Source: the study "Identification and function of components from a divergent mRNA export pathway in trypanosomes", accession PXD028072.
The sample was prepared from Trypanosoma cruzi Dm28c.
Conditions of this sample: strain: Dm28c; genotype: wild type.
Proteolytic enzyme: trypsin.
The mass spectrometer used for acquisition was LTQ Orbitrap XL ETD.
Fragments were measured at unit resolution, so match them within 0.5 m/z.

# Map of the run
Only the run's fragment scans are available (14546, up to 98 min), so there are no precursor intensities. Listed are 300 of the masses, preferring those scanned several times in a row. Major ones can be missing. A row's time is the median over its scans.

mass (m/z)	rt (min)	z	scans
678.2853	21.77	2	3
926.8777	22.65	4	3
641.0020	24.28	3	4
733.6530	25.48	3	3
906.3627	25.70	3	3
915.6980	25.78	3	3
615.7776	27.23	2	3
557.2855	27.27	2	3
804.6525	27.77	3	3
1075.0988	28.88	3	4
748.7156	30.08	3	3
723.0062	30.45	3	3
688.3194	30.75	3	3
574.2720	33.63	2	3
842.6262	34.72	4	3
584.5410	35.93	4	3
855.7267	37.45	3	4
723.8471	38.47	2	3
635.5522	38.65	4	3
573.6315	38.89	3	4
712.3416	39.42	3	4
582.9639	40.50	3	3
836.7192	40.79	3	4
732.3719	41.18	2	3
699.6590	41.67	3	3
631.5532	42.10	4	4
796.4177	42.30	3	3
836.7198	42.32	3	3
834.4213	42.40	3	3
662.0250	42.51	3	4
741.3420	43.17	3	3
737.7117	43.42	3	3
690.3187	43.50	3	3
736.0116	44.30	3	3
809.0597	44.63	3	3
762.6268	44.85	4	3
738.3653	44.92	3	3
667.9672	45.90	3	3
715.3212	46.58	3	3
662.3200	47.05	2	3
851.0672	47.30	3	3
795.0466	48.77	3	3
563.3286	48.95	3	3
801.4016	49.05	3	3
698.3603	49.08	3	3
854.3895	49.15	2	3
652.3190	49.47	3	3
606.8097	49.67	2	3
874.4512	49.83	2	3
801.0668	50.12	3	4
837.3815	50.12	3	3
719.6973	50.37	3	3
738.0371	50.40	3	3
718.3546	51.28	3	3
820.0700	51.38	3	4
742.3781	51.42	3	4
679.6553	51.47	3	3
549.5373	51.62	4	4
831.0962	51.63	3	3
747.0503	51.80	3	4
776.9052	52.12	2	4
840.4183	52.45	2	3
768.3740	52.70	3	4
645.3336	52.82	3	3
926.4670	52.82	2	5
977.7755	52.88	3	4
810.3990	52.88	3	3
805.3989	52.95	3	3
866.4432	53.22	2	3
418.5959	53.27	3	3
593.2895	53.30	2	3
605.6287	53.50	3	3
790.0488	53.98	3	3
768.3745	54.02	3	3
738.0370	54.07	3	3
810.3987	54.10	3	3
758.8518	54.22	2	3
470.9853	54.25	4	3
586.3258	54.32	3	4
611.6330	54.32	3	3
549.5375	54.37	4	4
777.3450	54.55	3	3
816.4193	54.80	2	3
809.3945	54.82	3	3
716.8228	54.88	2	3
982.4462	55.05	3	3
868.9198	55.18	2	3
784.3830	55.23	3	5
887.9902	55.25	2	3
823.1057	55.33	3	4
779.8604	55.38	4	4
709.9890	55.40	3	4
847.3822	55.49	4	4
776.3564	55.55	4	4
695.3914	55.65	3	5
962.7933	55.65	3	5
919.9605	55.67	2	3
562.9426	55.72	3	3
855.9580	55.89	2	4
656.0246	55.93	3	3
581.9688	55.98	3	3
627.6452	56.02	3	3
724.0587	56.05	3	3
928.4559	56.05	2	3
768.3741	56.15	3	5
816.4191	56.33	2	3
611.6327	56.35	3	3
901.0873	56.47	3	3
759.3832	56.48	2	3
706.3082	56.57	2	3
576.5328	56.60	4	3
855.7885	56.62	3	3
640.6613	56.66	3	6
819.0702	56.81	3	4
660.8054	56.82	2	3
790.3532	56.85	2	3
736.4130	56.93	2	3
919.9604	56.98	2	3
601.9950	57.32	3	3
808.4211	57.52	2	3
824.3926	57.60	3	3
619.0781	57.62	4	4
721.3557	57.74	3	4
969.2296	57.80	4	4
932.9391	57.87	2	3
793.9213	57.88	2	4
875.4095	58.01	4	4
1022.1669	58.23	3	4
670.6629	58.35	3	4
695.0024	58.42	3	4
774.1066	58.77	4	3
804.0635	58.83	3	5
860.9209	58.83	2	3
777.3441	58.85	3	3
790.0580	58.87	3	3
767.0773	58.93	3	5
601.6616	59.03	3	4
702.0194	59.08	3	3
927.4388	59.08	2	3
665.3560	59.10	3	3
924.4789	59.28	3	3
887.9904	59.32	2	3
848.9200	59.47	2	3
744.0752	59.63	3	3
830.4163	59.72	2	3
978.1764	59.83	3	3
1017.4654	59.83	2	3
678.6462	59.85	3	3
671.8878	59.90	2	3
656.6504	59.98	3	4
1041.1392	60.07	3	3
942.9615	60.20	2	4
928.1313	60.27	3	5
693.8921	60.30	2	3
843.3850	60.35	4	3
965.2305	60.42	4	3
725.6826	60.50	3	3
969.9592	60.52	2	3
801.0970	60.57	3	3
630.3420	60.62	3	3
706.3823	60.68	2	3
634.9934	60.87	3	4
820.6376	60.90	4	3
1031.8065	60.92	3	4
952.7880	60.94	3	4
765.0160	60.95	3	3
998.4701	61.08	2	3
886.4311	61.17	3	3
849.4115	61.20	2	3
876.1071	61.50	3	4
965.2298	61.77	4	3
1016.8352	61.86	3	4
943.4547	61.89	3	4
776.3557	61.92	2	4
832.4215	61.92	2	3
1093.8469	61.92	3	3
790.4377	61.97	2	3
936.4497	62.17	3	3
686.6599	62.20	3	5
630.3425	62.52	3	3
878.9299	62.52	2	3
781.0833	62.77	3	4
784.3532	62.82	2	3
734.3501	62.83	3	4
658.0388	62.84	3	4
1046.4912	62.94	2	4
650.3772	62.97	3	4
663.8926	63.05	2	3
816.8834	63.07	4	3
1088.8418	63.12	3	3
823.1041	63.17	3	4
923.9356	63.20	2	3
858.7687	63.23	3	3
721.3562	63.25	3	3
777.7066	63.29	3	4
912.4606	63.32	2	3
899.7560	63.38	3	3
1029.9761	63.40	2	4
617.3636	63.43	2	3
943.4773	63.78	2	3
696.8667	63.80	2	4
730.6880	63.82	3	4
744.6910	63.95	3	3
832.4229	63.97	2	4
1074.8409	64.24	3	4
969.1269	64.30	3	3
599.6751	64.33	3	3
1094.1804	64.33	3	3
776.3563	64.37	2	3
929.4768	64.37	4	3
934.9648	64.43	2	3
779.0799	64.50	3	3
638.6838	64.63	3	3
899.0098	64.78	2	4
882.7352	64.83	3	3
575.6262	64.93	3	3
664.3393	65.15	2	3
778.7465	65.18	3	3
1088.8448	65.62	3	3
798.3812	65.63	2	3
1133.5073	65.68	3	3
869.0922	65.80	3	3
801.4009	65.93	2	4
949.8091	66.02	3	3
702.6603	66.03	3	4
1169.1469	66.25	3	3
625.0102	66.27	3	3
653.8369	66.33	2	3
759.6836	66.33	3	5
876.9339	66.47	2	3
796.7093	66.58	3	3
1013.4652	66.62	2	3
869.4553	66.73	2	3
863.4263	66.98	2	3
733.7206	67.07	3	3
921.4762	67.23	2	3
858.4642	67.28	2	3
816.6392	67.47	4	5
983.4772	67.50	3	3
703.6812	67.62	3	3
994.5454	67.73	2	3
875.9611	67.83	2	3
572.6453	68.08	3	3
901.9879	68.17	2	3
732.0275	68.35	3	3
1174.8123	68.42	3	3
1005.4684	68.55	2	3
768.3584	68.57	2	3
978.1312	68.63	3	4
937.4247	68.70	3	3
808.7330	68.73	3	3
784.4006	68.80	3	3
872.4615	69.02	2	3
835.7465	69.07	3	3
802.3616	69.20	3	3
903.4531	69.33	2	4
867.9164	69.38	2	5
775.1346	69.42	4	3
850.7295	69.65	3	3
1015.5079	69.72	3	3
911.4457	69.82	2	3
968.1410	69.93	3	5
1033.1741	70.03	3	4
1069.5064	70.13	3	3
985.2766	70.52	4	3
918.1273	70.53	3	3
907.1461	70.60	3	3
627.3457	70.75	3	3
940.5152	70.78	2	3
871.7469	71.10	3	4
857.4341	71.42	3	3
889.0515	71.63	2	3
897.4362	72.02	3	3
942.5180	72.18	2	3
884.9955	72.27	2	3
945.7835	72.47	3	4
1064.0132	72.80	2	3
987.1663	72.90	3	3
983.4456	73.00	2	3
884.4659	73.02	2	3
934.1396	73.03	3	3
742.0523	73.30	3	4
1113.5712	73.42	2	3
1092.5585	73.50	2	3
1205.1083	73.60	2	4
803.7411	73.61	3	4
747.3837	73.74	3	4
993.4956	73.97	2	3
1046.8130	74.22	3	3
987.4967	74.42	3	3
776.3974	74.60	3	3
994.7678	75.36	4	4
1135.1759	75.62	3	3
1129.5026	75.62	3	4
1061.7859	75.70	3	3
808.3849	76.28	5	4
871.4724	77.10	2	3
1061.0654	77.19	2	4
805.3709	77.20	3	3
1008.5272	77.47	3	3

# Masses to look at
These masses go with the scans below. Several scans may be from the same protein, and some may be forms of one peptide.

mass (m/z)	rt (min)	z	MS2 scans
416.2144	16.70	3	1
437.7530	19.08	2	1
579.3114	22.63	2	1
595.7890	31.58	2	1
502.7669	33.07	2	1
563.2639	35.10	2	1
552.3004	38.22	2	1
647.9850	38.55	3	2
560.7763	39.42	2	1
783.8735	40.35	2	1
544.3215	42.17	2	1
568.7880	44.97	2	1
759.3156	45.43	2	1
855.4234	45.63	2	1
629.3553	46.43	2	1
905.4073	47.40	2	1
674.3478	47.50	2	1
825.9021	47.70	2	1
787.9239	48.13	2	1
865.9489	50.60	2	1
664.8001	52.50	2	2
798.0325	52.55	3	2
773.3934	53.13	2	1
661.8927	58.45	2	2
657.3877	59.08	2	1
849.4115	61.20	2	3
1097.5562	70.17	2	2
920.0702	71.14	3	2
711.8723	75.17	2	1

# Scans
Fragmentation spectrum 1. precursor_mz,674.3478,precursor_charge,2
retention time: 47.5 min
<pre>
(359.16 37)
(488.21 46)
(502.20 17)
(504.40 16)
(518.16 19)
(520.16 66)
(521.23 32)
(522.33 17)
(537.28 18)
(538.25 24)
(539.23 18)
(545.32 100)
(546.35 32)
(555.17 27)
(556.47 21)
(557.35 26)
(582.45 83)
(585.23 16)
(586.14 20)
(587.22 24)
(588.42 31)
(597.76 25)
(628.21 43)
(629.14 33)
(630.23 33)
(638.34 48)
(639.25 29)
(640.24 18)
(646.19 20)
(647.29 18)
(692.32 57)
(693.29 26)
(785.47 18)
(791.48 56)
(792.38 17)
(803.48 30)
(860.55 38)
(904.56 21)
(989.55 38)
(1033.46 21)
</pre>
Sequence: ATAAEIVFGEPSR - 99%
Explained peaks: 359.16 y3, 488.21 y4, 545.32 y5, 546.35 y5+i, 557.35 b6, 588.42 y11^2, 692.32 y6, 693.29 y6+i, 785.47 b8-H2O, 791.48 y7, 792.38 y7+i, 803.48 b8, 860.55 b9, 904.56 y8, 989.55 b10, 1033.46 y9

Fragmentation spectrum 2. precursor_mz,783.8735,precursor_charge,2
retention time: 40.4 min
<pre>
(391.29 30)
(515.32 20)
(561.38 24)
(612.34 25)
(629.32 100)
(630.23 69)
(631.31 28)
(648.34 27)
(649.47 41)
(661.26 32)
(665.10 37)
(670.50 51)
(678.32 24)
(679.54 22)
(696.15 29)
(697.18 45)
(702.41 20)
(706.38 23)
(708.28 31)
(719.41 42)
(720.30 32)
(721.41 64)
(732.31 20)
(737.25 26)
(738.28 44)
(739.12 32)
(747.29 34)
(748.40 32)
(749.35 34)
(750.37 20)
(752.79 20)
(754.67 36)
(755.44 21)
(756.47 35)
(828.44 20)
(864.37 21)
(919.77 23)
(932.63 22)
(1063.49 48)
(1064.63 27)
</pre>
Sequence: NLYIGSEEDGNISR - 70%
Explained peaks: 391.29 b3, 561.38 b5, 648.34 b6, 661.26 y6, 670.50 y12^2, 1063.49 y10, 1064.63 y10+i

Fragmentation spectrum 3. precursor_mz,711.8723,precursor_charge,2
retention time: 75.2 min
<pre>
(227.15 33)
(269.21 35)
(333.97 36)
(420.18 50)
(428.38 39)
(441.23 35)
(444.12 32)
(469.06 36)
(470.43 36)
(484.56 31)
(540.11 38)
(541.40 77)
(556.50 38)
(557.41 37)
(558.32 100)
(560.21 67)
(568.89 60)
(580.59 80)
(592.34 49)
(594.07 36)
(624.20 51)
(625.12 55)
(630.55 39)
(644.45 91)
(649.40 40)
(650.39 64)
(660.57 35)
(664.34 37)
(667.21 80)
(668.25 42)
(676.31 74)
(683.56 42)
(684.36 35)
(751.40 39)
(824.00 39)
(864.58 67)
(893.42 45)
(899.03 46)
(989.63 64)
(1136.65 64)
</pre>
Sequence: not identified

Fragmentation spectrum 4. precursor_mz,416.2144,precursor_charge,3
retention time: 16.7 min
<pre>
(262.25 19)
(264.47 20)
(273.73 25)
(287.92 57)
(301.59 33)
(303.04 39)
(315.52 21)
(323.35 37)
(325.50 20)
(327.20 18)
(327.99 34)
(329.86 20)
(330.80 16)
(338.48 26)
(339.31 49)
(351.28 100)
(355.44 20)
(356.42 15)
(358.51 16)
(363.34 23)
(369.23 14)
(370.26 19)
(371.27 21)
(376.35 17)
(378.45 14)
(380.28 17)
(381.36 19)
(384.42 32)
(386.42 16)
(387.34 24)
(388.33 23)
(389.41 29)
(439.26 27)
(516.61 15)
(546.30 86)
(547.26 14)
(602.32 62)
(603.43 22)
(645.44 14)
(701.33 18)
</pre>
Sequence: RPNAYVQDQR - 90%
Explained peaks: 301.59 b5^2, 303.04 y2, 323.35 y5^2, 351.28 b6^2, 439.26 b4, 546.30 y4, 547.26 y4+i, 602.32 b5, 603.43 b5+i, 645.44 y5, 701.33 b6

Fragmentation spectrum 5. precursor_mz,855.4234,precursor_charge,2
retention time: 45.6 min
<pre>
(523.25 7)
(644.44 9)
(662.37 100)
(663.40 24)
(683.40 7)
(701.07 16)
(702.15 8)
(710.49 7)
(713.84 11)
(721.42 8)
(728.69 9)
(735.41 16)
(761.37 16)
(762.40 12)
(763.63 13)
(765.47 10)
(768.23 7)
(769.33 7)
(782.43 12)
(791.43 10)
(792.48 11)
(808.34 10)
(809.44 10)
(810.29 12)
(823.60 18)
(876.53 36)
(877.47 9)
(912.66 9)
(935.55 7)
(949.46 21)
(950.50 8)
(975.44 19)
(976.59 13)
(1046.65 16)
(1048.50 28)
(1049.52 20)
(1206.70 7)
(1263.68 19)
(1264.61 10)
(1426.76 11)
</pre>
Sequence: IAVYGC[Carbamidomethyl]AVDVPSTETK - 99%
Explained peaks: 644.44 y6-H2O, 662.37 y6, 663.40 y6+i, 713.84 y13^2, 735.41 b7, 761.37 y7, 763.63 y14^2, 876.53 y8, 877.47 y8+i, 949.46 b9, 950.50 b9+i, 975.44 y9, 976.59 y9+i, 1046.65 y10, 1048.50 b10, 1049.52 b10+i, 1206.70 y11, 1263.68 y12, 1264.61 y12+i, 1426.76 y13

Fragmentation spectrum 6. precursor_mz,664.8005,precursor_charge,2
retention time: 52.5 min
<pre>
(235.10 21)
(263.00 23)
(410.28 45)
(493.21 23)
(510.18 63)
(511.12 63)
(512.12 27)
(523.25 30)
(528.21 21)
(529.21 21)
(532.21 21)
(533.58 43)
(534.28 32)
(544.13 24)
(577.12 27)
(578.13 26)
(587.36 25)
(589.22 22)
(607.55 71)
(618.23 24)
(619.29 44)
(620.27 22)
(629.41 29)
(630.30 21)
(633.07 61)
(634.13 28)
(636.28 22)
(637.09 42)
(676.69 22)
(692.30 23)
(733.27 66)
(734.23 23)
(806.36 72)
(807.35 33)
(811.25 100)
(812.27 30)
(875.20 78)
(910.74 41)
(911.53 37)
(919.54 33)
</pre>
Sequence: DFFINC[Carbamidomethyl]EVER - 99%
Explained peaks: 235.10 a2, 263.00 b2, 410.28 b3, 523.25 b4, 532.21 y4, 607.55 y9^2, 619.29 b5-H2O, 692.30 y5, 806.36 y6, 807.35 y6+i, 919.54 y7

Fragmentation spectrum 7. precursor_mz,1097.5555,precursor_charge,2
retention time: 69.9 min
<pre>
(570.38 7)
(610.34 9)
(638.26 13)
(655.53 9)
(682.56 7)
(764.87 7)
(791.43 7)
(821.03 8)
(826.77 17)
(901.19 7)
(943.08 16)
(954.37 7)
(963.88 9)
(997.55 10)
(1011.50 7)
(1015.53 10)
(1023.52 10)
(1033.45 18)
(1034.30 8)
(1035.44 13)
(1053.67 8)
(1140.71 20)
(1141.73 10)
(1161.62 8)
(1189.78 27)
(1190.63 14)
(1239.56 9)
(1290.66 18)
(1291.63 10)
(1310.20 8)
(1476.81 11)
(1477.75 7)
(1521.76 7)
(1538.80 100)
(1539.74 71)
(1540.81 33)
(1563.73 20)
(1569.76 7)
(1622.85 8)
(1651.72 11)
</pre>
Sequence: no confident match

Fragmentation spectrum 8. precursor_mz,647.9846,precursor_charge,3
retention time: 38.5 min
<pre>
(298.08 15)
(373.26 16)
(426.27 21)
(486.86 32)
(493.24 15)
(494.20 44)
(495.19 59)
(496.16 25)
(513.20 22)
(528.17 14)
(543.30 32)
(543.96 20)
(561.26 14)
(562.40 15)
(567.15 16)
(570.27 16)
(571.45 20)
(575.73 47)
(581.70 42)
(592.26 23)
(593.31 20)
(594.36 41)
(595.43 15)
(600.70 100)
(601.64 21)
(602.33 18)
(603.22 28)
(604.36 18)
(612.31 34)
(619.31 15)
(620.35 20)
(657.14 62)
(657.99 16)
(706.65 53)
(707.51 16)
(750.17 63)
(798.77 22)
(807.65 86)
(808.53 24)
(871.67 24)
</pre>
Sequence: EAQDSVLNLNHQGYPTR - 99%
Explained peaks: 373.26 y3, 486.86 y8^2, 513.20 b5-H2O, 581.70 y15^3, 600.70 y10^2, 602.33 b11-H2O^2 or a6, 612.31 b6-H2O, 657.14 y11^2, 706.65 y12^2, 750.17 y13^2, 807.65 y14^2, 871.67 y15^2

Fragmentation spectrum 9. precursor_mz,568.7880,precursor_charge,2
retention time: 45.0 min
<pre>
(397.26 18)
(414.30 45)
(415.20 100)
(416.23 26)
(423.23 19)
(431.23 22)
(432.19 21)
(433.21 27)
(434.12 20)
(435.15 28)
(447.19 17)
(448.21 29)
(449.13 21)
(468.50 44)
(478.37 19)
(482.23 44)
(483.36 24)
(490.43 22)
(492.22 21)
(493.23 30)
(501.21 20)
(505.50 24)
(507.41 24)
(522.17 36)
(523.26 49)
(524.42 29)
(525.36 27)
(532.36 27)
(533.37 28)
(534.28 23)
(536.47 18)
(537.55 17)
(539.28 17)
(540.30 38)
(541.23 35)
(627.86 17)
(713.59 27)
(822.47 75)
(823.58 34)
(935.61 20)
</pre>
Sequence: NSLGDNLFTR - 90%
Explained peaks: 423.23 y3, 468.50 y8^2, 536.47 y4, 822.47 y7, 823.58 y7+i, 935.61 y8

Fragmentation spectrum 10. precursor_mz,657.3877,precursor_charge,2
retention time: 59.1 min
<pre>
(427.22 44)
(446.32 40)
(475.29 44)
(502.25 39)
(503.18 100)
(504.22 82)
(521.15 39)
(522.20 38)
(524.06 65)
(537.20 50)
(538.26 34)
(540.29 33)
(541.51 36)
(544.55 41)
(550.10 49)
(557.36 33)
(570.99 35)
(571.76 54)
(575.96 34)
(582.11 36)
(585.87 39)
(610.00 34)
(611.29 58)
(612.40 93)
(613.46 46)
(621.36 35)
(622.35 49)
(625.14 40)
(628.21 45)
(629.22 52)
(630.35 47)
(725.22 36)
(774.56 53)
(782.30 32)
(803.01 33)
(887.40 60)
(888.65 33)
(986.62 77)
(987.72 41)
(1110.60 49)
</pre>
Sequence: TLIVLEGIDGVGK - 99%
Explained peaks: 427.22 b4, 475.29 y5, 540.29 b5, 774.56 y8, 887.40 y9, 986.62 y10, 987.72 y10+i, 1110.60 b11

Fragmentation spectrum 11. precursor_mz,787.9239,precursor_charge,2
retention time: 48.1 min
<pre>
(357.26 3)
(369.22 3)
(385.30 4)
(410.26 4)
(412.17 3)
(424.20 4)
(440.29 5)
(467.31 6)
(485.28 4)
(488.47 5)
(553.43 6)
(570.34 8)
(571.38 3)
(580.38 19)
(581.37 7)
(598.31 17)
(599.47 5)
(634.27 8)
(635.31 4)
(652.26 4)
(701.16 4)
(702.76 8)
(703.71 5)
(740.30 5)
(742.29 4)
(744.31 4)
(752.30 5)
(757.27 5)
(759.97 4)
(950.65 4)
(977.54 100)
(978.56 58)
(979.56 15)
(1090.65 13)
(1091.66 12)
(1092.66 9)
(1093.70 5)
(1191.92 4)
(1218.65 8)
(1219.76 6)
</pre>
Sequence: AVGEGALPQEYTLVK - 99%
Explained peaks: 357.26 b4, 467.31 b6-H2O, 485.28 b6, 570.34 a7, 580.38 b7-H2O, 598.31 b7, 599.47 b7+i, 977.54 y8, 978.56 y8+i, 1090.65 y9, 1218.65 y11, 1219.76 y11+i

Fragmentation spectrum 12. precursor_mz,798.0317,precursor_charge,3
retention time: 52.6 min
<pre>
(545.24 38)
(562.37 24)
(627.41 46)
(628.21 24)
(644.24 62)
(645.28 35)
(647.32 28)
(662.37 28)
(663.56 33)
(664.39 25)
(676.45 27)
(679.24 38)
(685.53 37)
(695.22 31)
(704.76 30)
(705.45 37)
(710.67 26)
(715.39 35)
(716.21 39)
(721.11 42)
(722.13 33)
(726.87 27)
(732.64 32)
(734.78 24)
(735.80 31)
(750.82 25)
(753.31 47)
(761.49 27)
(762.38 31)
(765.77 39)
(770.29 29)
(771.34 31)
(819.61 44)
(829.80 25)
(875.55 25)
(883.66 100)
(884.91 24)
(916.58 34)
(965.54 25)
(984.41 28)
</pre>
Sequence: LDTPTVEDIGSC[Carbamidomethyl]DNVDVSDVGGK - 90%
Explained peaks: 562.37 y6, 627.41 b6, 628.21 b6+i, 676.45 y13^2, 704.76 y14^2, 761.49 y15^2, 875.55 y9, 883.66 y17^2, 984.41 b9

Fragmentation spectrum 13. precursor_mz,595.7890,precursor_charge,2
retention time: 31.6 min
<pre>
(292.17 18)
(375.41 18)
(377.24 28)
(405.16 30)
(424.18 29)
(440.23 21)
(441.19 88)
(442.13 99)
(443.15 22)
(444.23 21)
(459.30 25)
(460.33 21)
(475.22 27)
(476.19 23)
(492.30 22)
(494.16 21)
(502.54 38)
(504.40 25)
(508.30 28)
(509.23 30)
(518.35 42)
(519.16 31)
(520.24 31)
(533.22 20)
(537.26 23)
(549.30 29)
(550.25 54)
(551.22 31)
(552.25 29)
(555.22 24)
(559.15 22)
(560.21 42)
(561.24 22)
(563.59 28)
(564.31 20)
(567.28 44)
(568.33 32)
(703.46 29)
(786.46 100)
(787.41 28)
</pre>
Sequence: SM[Oxidation]GIPDNEIAK - 30%
Explained peaks: 292.17 b3, 377.24 a4, 405.16 b4, 786.46 y7, 787.41 y7+i

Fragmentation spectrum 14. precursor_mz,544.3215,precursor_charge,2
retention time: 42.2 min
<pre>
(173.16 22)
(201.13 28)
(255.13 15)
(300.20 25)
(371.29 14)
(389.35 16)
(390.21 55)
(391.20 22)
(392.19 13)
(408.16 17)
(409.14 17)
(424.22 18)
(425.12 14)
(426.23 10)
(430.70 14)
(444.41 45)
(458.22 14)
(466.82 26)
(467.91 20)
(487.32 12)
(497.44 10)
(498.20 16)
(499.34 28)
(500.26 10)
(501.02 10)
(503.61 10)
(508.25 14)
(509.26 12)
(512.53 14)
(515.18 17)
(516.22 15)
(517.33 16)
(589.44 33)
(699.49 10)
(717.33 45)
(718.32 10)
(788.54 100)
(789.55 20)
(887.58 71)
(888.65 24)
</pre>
Sequence: SLVAQSLIEK - 99%
Explained peaks: 173.16 a2, 201.13 b2, 300.20 b3, 371.29 b4, 389.35 y3, 444.41 y8^2, 499.34 b5, 500.26 b5+i, 589.44 y5, 699.49 b7, 717.33 y6, 718.32 y6+i, 788.54 y7, 789.55 y7+i, 887.58 y8, 888.65 y8+i

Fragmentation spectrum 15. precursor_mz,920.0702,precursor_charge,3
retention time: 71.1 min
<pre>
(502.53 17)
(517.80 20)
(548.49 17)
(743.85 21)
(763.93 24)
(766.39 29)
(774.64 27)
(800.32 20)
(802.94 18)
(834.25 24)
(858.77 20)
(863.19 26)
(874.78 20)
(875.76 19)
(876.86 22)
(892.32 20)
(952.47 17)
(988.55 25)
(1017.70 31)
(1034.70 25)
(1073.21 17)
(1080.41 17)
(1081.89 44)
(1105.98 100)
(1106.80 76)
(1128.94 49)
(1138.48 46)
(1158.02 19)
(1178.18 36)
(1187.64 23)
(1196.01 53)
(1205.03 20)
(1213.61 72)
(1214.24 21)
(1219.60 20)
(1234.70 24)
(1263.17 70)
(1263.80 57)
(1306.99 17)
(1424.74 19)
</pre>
Sequence: unassigned

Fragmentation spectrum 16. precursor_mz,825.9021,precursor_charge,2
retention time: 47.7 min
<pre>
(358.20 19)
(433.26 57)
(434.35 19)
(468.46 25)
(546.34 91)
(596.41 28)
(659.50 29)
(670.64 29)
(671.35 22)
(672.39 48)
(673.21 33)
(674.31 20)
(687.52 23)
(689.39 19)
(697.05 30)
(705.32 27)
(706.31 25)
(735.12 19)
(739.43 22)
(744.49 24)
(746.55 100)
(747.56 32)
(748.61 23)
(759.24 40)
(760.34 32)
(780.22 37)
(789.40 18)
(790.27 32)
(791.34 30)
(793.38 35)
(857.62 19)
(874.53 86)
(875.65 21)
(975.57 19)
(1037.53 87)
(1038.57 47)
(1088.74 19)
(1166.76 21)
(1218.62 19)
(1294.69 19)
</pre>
Sequence: ELNEQYQSLIEER - 99%
Explained peaks: 433.26 y3, 434.35 y3+i, 546.34 y4, 596.41 b5-H2O, 659.50 y5, 746.55 y6, 747.56 y6+i, 874.53 y7, 875.65 y7+i, 1037.53 y8, 1038.57 y8+i, 1218.62 b10, 1294.69 y10

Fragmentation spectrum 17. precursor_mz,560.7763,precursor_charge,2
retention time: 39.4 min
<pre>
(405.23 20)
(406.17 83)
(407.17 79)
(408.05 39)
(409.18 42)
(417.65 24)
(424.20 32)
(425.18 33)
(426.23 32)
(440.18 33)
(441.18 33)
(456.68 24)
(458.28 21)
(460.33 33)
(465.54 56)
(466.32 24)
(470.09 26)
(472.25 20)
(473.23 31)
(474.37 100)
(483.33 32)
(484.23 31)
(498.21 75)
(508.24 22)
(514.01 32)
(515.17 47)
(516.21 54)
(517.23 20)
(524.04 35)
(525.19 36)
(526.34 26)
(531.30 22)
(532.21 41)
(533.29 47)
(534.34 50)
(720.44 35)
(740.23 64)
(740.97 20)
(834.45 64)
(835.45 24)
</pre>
Sequence: [Acetyl]-MINSVYHSK - 98%
Explained peaks: 474.37 y8^2, 534.34 y4, 720.44 y6, 834.45 y7, 835.45 y7+i

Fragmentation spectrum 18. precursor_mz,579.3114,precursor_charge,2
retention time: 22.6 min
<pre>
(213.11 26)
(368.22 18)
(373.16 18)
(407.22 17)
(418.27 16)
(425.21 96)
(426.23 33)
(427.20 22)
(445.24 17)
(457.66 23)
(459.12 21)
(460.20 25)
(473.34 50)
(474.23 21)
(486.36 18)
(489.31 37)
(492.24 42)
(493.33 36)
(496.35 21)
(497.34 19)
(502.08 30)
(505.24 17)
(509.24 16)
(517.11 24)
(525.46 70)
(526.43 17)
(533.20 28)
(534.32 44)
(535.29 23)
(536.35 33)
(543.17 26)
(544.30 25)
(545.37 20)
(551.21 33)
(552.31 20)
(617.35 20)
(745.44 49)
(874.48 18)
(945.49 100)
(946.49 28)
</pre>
Sequence: VLAEQQAEAAK - 99%
Explained peaks: 213.11 b2, 373.16 y7^2, 418.27 y4, 473.34 y9^2, 489.31 y5, 617.35 y6, 745.44 y7, 874.48 y8, 945.49 y9, 946.49 y9+i

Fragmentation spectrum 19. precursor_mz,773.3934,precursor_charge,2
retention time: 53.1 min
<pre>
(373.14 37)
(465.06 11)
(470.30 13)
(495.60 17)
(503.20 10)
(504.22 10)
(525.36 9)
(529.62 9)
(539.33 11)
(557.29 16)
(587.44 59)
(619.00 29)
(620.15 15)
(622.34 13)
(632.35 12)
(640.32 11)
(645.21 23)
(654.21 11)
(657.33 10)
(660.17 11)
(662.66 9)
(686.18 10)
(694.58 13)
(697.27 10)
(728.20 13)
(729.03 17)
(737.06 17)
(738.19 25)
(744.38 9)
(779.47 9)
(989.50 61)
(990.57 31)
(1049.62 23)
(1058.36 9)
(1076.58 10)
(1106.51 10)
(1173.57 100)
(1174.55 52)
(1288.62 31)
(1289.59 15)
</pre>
Sequence: TGVDPSPLFEVEGAK - 99%
Explained peaks: 373.14 b4, 470.30 b5, 503.20 y5, 557.29 b6, 587.44 y11^2, 632.35 y6, 654.21 b7, 694.58 y13^2, 779.47 y7, 989.50 y9, 990.57 y9+i, 1076.58 y10, 1173.57 y11, 1174.55 y11+i, 1288.62 y12, 1289.59 y12+i

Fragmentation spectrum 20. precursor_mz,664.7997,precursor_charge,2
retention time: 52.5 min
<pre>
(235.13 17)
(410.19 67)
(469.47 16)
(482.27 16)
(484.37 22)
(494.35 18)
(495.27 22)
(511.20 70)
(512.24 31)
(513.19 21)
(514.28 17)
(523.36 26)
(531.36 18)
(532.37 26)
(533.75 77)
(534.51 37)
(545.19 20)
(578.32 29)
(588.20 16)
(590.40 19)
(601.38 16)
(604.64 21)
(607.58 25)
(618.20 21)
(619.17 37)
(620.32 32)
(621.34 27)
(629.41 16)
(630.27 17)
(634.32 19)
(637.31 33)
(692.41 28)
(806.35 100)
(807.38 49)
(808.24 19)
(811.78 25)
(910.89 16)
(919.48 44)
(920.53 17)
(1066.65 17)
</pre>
Same precursor as scan 6 and at about the same time. Shared peaks include that scan's b3, b4, y4, y5, y6, y7 and y9^2.
Sequence: DFFINC[Carbamidomethyl]EVER - 99%
Explained peaks: 235.13 a2, 410.19 b3, 495.27 a4, 523.36 b4, 532.37 y4, 533.75 y8^2, 607.58 y9^2, 637.31 b5, 692.41 y5, 806.35 y6, 807.38 y6+i, 919.48 y7, 920.53 y7+i, 1066.65 y8

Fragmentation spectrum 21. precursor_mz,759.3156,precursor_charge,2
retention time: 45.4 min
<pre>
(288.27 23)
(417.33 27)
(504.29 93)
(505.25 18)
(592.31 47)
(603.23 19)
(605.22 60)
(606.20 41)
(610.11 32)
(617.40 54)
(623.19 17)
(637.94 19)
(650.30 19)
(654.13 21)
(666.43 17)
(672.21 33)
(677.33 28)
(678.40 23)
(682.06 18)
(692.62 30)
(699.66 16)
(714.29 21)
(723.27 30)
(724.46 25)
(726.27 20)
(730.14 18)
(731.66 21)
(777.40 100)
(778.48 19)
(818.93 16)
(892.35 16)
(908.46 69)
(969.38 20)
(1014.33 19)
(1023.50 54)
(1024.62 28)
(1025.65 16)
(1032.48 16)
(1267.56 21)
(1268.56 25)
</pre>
Sequence: YSDEDMC[Carbamidomethyl]ISELR - 99%
Explained peaks: 288.27 y2, 417.33 y3, 504.29 y4, 505.25 y4+i, 592.31 b5-H2O, 610.11 b5, 617.40 y5, 723.27 b6-H2O, 777.40 y6, 778.48 y6+i, 908.46 y7, 1014.33 b8, 1023.50 y8, 1024.62 y8+i, 1267.56 y10

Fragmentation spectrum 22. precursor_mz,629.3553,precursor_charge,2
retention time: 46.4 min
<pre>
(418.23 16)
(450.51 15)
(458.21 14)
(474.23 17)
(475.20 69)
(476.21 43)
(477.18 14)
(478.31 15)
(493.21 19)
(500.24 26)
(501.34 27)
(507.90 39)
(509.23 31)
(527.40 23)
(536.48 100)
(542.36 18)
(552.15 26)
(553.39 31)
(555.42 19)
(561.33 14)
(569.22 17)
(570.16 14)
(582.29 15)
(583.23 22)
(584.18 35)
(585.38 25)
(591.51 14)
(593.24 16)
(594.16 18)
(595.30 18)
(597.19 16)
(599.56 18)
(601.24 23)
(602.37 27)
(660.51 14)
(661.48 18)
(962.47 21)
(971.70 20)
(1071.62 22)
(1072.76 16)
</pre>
Sequence: SVGPSTLDIIQK - 45%
Explained peaks: 501.34 y4, 507.90 y9^2, 536.48 y10^2, 1071.62 y10, 1072.76 y10+i

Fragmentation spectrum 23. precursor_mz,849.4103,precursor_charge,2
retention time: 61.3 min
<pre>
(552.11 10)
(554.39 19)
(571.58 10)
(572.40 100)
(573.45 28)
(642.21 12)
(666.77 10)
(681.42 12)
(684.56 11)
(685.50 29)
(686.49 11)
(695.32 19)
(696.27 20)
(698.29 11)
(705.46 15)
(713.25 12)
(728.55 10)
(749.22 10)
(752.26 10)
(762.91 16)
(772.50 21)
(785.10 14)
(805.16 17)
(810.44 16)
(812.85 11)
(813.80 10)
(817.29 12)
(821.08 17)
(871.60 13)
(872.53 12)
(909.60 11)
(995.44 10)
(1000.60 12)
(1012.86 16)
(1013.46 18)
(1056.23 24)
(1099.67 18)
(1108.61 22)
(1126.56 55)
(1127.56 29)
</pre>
Sequence: unidentified

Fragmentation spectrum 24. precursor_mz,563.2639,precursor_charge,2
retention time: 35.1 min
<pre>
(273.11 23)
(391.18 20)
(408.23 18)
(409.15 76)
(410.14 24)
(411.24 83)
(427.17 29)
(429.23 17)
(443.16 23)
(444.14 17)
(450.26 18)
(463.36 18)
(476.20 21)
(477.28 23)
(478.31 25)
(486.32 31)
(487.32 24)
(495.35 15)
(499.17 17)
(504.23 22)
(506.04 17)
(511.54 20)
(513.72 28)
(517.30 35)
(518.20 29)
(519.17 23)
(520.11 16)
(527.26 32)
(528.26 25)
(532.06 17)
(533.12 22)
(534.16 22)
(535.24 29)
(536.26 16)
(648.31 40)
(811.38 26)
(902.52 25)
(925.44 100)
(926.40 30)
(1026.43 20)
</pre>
Sequence: VTNYDEWAK - 90%
Explained peaks: 450.26 a4, 463.36 y7^2, 478.31 b4, 513.72 y8^2, 648.31 y5, 811.38 y6, 925.44 y7, 926.40 y7+i, 1026.43 y8

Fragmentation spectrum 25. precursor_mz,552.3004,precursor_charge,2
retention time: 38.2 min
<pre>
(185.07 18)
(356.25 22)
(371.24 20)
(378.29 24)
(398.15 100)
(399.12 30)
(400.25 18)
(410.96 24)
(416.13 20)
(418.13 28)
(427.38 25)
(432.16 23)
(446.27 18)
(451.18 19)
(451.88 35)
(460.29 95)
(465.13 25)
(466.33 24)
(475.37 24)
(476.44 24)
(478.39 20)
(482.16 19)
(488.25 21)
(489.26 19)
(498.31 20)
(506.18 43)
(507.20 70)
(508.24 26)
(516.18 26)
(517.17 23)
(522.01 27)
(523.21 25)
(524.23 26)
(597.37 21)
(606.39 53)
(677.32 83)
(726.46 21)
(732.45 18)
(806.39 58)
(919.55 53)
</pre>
Sequence: ALLEAVESGSK - 99%
Explained peaks: 185.07 b2, 378.29 y4, 427.38 b4, 460.29 y9^2, 498.31 b5, 507.20 y5, 508.24 y5+i, 597.37 b6, 606.39 y6, 677.32 y7, 726.46 b7, 806.39 y8, 919.55 y9

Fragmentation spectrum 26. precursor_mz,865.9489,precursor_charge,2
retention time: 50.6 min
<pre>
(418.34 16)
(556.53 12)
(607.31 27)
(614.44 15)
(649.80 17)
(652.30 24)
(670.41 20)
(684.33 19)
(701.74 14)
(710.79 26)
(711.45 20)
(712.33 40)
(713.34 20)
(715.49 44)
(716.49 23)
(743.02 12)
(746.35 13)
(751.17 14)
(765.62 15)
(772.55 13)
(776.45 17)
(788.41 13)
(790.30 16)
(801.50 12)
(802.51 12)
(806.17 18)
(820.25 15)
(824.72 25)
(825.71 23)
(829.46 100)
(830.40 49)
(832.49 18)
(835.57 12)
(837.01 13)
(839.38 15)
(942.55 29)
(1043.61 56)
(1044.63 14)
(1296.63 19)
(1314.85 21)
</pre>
Sequence: DTTVGTLTINPTVEGGR - 90%
Explained peaks: 418.34 y4, 670.41 b7-H2O, 715.49 y7, 716.49 y7+i, 829.46 y8, 830.40 y8+i, 942.55 y9, 1043.61 y10, 1044.63 y10+i, 1314.85 y13

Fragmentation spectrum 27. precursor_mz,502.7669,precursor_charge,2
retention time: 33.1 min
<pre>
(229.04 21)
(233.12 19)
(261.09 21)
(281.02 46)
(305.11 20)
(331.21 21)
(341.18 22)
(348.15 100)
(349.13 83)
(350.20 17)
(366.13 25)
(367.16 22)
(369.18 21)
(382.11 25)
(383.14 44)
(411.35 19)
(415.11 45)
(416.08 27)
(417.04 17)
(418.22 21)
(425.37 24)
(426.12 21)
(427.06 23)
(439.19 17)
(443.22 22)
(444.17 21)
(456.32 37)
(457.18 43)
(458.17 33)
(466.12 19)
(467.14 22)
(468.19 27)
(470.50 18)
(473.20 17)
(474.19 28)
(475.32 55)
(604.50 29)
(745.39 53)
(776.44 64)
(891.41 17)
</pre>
Sequence: LDGDSVLASK - 90%
Explained peaks: 229.04 b2, 305.11 y3, 383.14 b4-H2O, 418.22 y4, 604.50 y6, 776.44 y8, 891.41 y9

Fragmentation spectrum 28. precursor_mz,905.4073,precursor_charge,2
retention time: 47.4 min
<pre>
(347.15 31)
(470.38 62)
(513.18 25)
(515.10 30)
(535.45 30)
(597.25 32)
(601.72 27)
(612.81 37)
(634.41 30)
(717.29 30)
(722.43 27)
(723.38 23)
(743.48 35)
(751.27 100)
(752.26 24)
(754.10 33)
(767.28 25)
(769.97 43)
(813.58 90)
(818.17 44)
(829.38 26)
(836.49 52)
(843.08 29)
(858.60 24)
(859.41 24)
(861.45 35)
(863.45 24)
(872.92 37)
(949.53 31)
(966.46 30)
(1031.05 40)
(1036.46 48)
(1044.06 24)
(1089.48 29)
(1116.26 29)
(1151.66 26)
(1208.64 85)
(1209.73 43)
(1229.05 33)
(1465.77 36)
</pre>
Sequence: LAC[Carbamidomethyl]ADAGDSLDDANFVR - 99%
Explained peaks: 513.18 b5-H2O, 535.45 y4, 813.58 y15^2, 836.49 y7, 861.45 b9, 949.53 y8, 1036.46 y9, 1089.48 b11, 1151.66 y10, 1208.64 y11, 1209.73 y11+i, 1465.77 y14

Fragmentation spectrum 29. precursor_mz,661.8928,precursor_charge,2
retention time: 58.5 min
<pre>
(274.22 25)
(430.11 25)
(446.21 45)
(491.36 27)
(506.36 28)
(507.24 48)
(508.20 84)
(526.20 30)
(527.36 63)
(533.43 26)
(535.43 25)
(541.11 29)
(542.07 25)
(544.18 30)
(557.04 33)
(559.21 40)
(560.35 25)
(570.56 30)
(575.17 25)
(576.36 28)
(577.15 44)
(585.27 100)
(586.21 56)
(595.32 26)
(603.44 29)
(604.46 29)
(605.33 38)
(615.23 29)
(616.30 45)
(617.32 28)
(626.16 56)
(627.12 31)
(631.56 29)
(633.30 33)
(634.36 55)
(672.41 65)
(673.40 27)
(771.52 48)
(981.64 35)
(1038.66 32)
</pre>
Sequence: AVNGPLVILGDVR - 99%
Explained peaks: 274.22 y2, 446.21 y4, 491.36 y9^2, 559.21 y5, 577.15 y11^2, 672.41 y6, 673.40 y6+i, 771.52 y7, 981.64 y9, 1038.66 y10

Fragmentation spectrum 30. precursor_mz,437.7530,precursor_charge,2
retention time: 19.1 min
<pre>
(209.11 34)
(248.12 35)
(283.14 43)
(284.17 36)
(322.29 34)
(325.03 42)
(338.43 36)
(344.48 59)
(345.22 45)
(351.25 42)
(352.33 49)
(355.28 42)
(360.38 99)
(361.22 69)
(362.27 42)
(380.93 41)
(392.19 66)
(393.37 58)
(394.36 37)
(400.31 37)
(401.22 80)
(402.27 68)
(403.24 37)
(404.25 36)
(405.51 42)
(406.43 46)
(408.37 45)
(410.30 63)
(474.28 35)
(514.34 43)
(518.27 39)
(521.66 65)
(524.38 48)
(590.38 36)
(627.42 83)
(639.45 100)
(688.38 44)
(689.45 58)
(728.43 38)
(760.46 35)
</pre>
Sequence: REDILTK - 55%
Explained peaks: 248.12 y2, 401.22 b3, 474.28 y4, 514.34 b4, 627.42 b5, 728.43 b6

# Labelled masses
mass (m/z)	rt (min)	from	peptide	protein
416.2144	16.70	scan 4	RPNAYVQDQR	Putative retrotransposon hot spot (RHS) protein (A0A2V2UKQ7)
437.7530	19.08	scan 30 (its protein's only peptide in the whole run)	REDILTK (uncertain)	Leishmanolysin-like peptidase (V5AII7), if the peptide is right (rests on one peptide)
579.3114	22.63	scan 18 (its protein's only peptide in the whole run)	VLAEQQAEAAK	Trichohyalin-plectin-homology domain-containing protein (V5BBN8) (rests on one peptide)
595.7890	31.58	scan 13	SM[Oxidation]GIPDNEIAK (only a guess)	leucine--tRNA ligase (V5B774), if the peptide is right
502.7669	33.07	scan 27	LDGDSVLASK	CCT-theta (V5BD32)
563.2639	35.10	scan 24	VTNYDEWAK	Putative retrotransposon hot spot (RHS) protein (A0A2V2UKQ7)
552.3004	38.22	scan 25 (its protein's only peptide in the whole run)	ALLEAVESGSK	Proteasome alpha 7 subunit (V5BW71) (rests on one peptide)
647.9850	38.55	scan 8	EAQDSVLNLNHQGYPTR	Putative retrotransposon hot spot (RHS) protein (A0A2V2UKQ7)
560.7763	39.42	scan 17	[Acetyl]-MINSVYHSK	Thymidylate kinase-like domain-containing protein (V5D316)
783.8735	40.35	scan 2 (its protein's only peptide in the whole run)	NLYIGSEEDGNISR (uncertain)	Uncharacterized protein (V5B7R1), if the peptide is right (rests on one peptide)
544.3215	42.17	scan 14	SLVAQSLIEK	Thymidylate kinase-like domain-containing protein (V5D316)
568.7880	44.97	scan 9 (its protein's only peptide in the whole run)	NSLGDNLFTR	RNA helicase (V5BEY7) (rests on one peptide)
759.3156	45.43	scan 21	YSDEDMC[Carbamidomethyl]ISELR	Putative retrotransposon hot spot (RHS) protein (A0A2V2UKQ7)
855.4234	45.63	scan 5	IAVYGC[Carbamidomethyl]AVDVPSTETK	CCT-theta (V5BD32)
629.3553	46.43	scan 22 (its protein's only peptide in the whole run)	SVGPSTLDIIQK (only a guess)	Tob55 (V5D9V3), if the peptide is right (rests on one peptide)
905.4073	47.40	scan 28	LAC[Carbamidomethyl]ADAGDSLDDANFVR	leucine--tRNA ligase (V5B774)
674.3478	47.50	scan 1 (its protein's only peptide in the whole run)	ATAAEIVFGEPSR	Nucleoporin (V5DBS9) (rests on one peptide)
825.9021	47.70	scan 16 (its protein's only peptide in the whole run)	ELNEQYQSLIEER	V-type proton ATPase subunit a (V5D763) (rests on one peptide)
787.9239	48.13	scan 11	AVGEGALPQEYTLVK	leucine--tRNA ligase (V5B774)
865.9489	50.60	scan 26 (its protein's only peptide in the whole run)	DTTVGTLTINPTVEGGR	Heat shock protein HslVU (V5DHX4) (rests on one peptide)
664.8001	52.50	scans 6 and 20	DFFINC[Carbamidomethyl]EVER	Putative retrotransposon hot spot (RHS) protein (A0A2V2UKQ7)
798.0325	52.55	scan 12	LDTPTVEDIGSC[Carbamidomethyl]DNVDVSDVGGK	CCT-theta (V5BD32)
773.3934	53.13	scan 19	TGVDPSPLFEVEGAK	leucine--tRNA ligase (V5B774)
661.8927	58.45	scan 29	AVNGPLVILGDVR	Vacuolar proton pump subunit B (A0A2V2V666)
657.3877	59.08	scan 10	TLIVLEGIDGVGK	Thymidylate kinase-like domain-containing protein (V5D316)
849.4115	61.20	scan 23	not assigned	-
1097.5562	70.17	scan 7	not assigned	-
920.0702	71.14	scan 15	not assigned	-
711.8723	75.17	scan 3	not assigned	-

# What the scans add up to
- Scans 4, 6, 8, 20, 21 and 24: 5 peptides of Putative retrotransposon hot spot (RHS) protein (C4B63_289g10, A0A2V2UKQ7). These scans cover residues 159-168, 482-491, 573-584, 626-634 and 822-838 of its 984 residues.
- Scans 5, 12 and 27: 3 peptides of CCT-theta (TCDM_05987, V5BD32). These scans cover residues 202-211, 234-249 and 331-353 of its 537 residues.
- Scans 10, 14 and 17: 3 peptides of Thymidylate kinase-like domain-containing protein (TCDM_14430, V5D316). These scans cover residues 1-9 and 52-74 of its 261 residues.
- Scans 11, 19 and 28: 3 peptides of leucine--tRNA ligase (TCDM_08673, V5B774). These scans cover residues 244-258, 344-358 and 754-770 of its 1076 residues. Scan 13 may belong here too.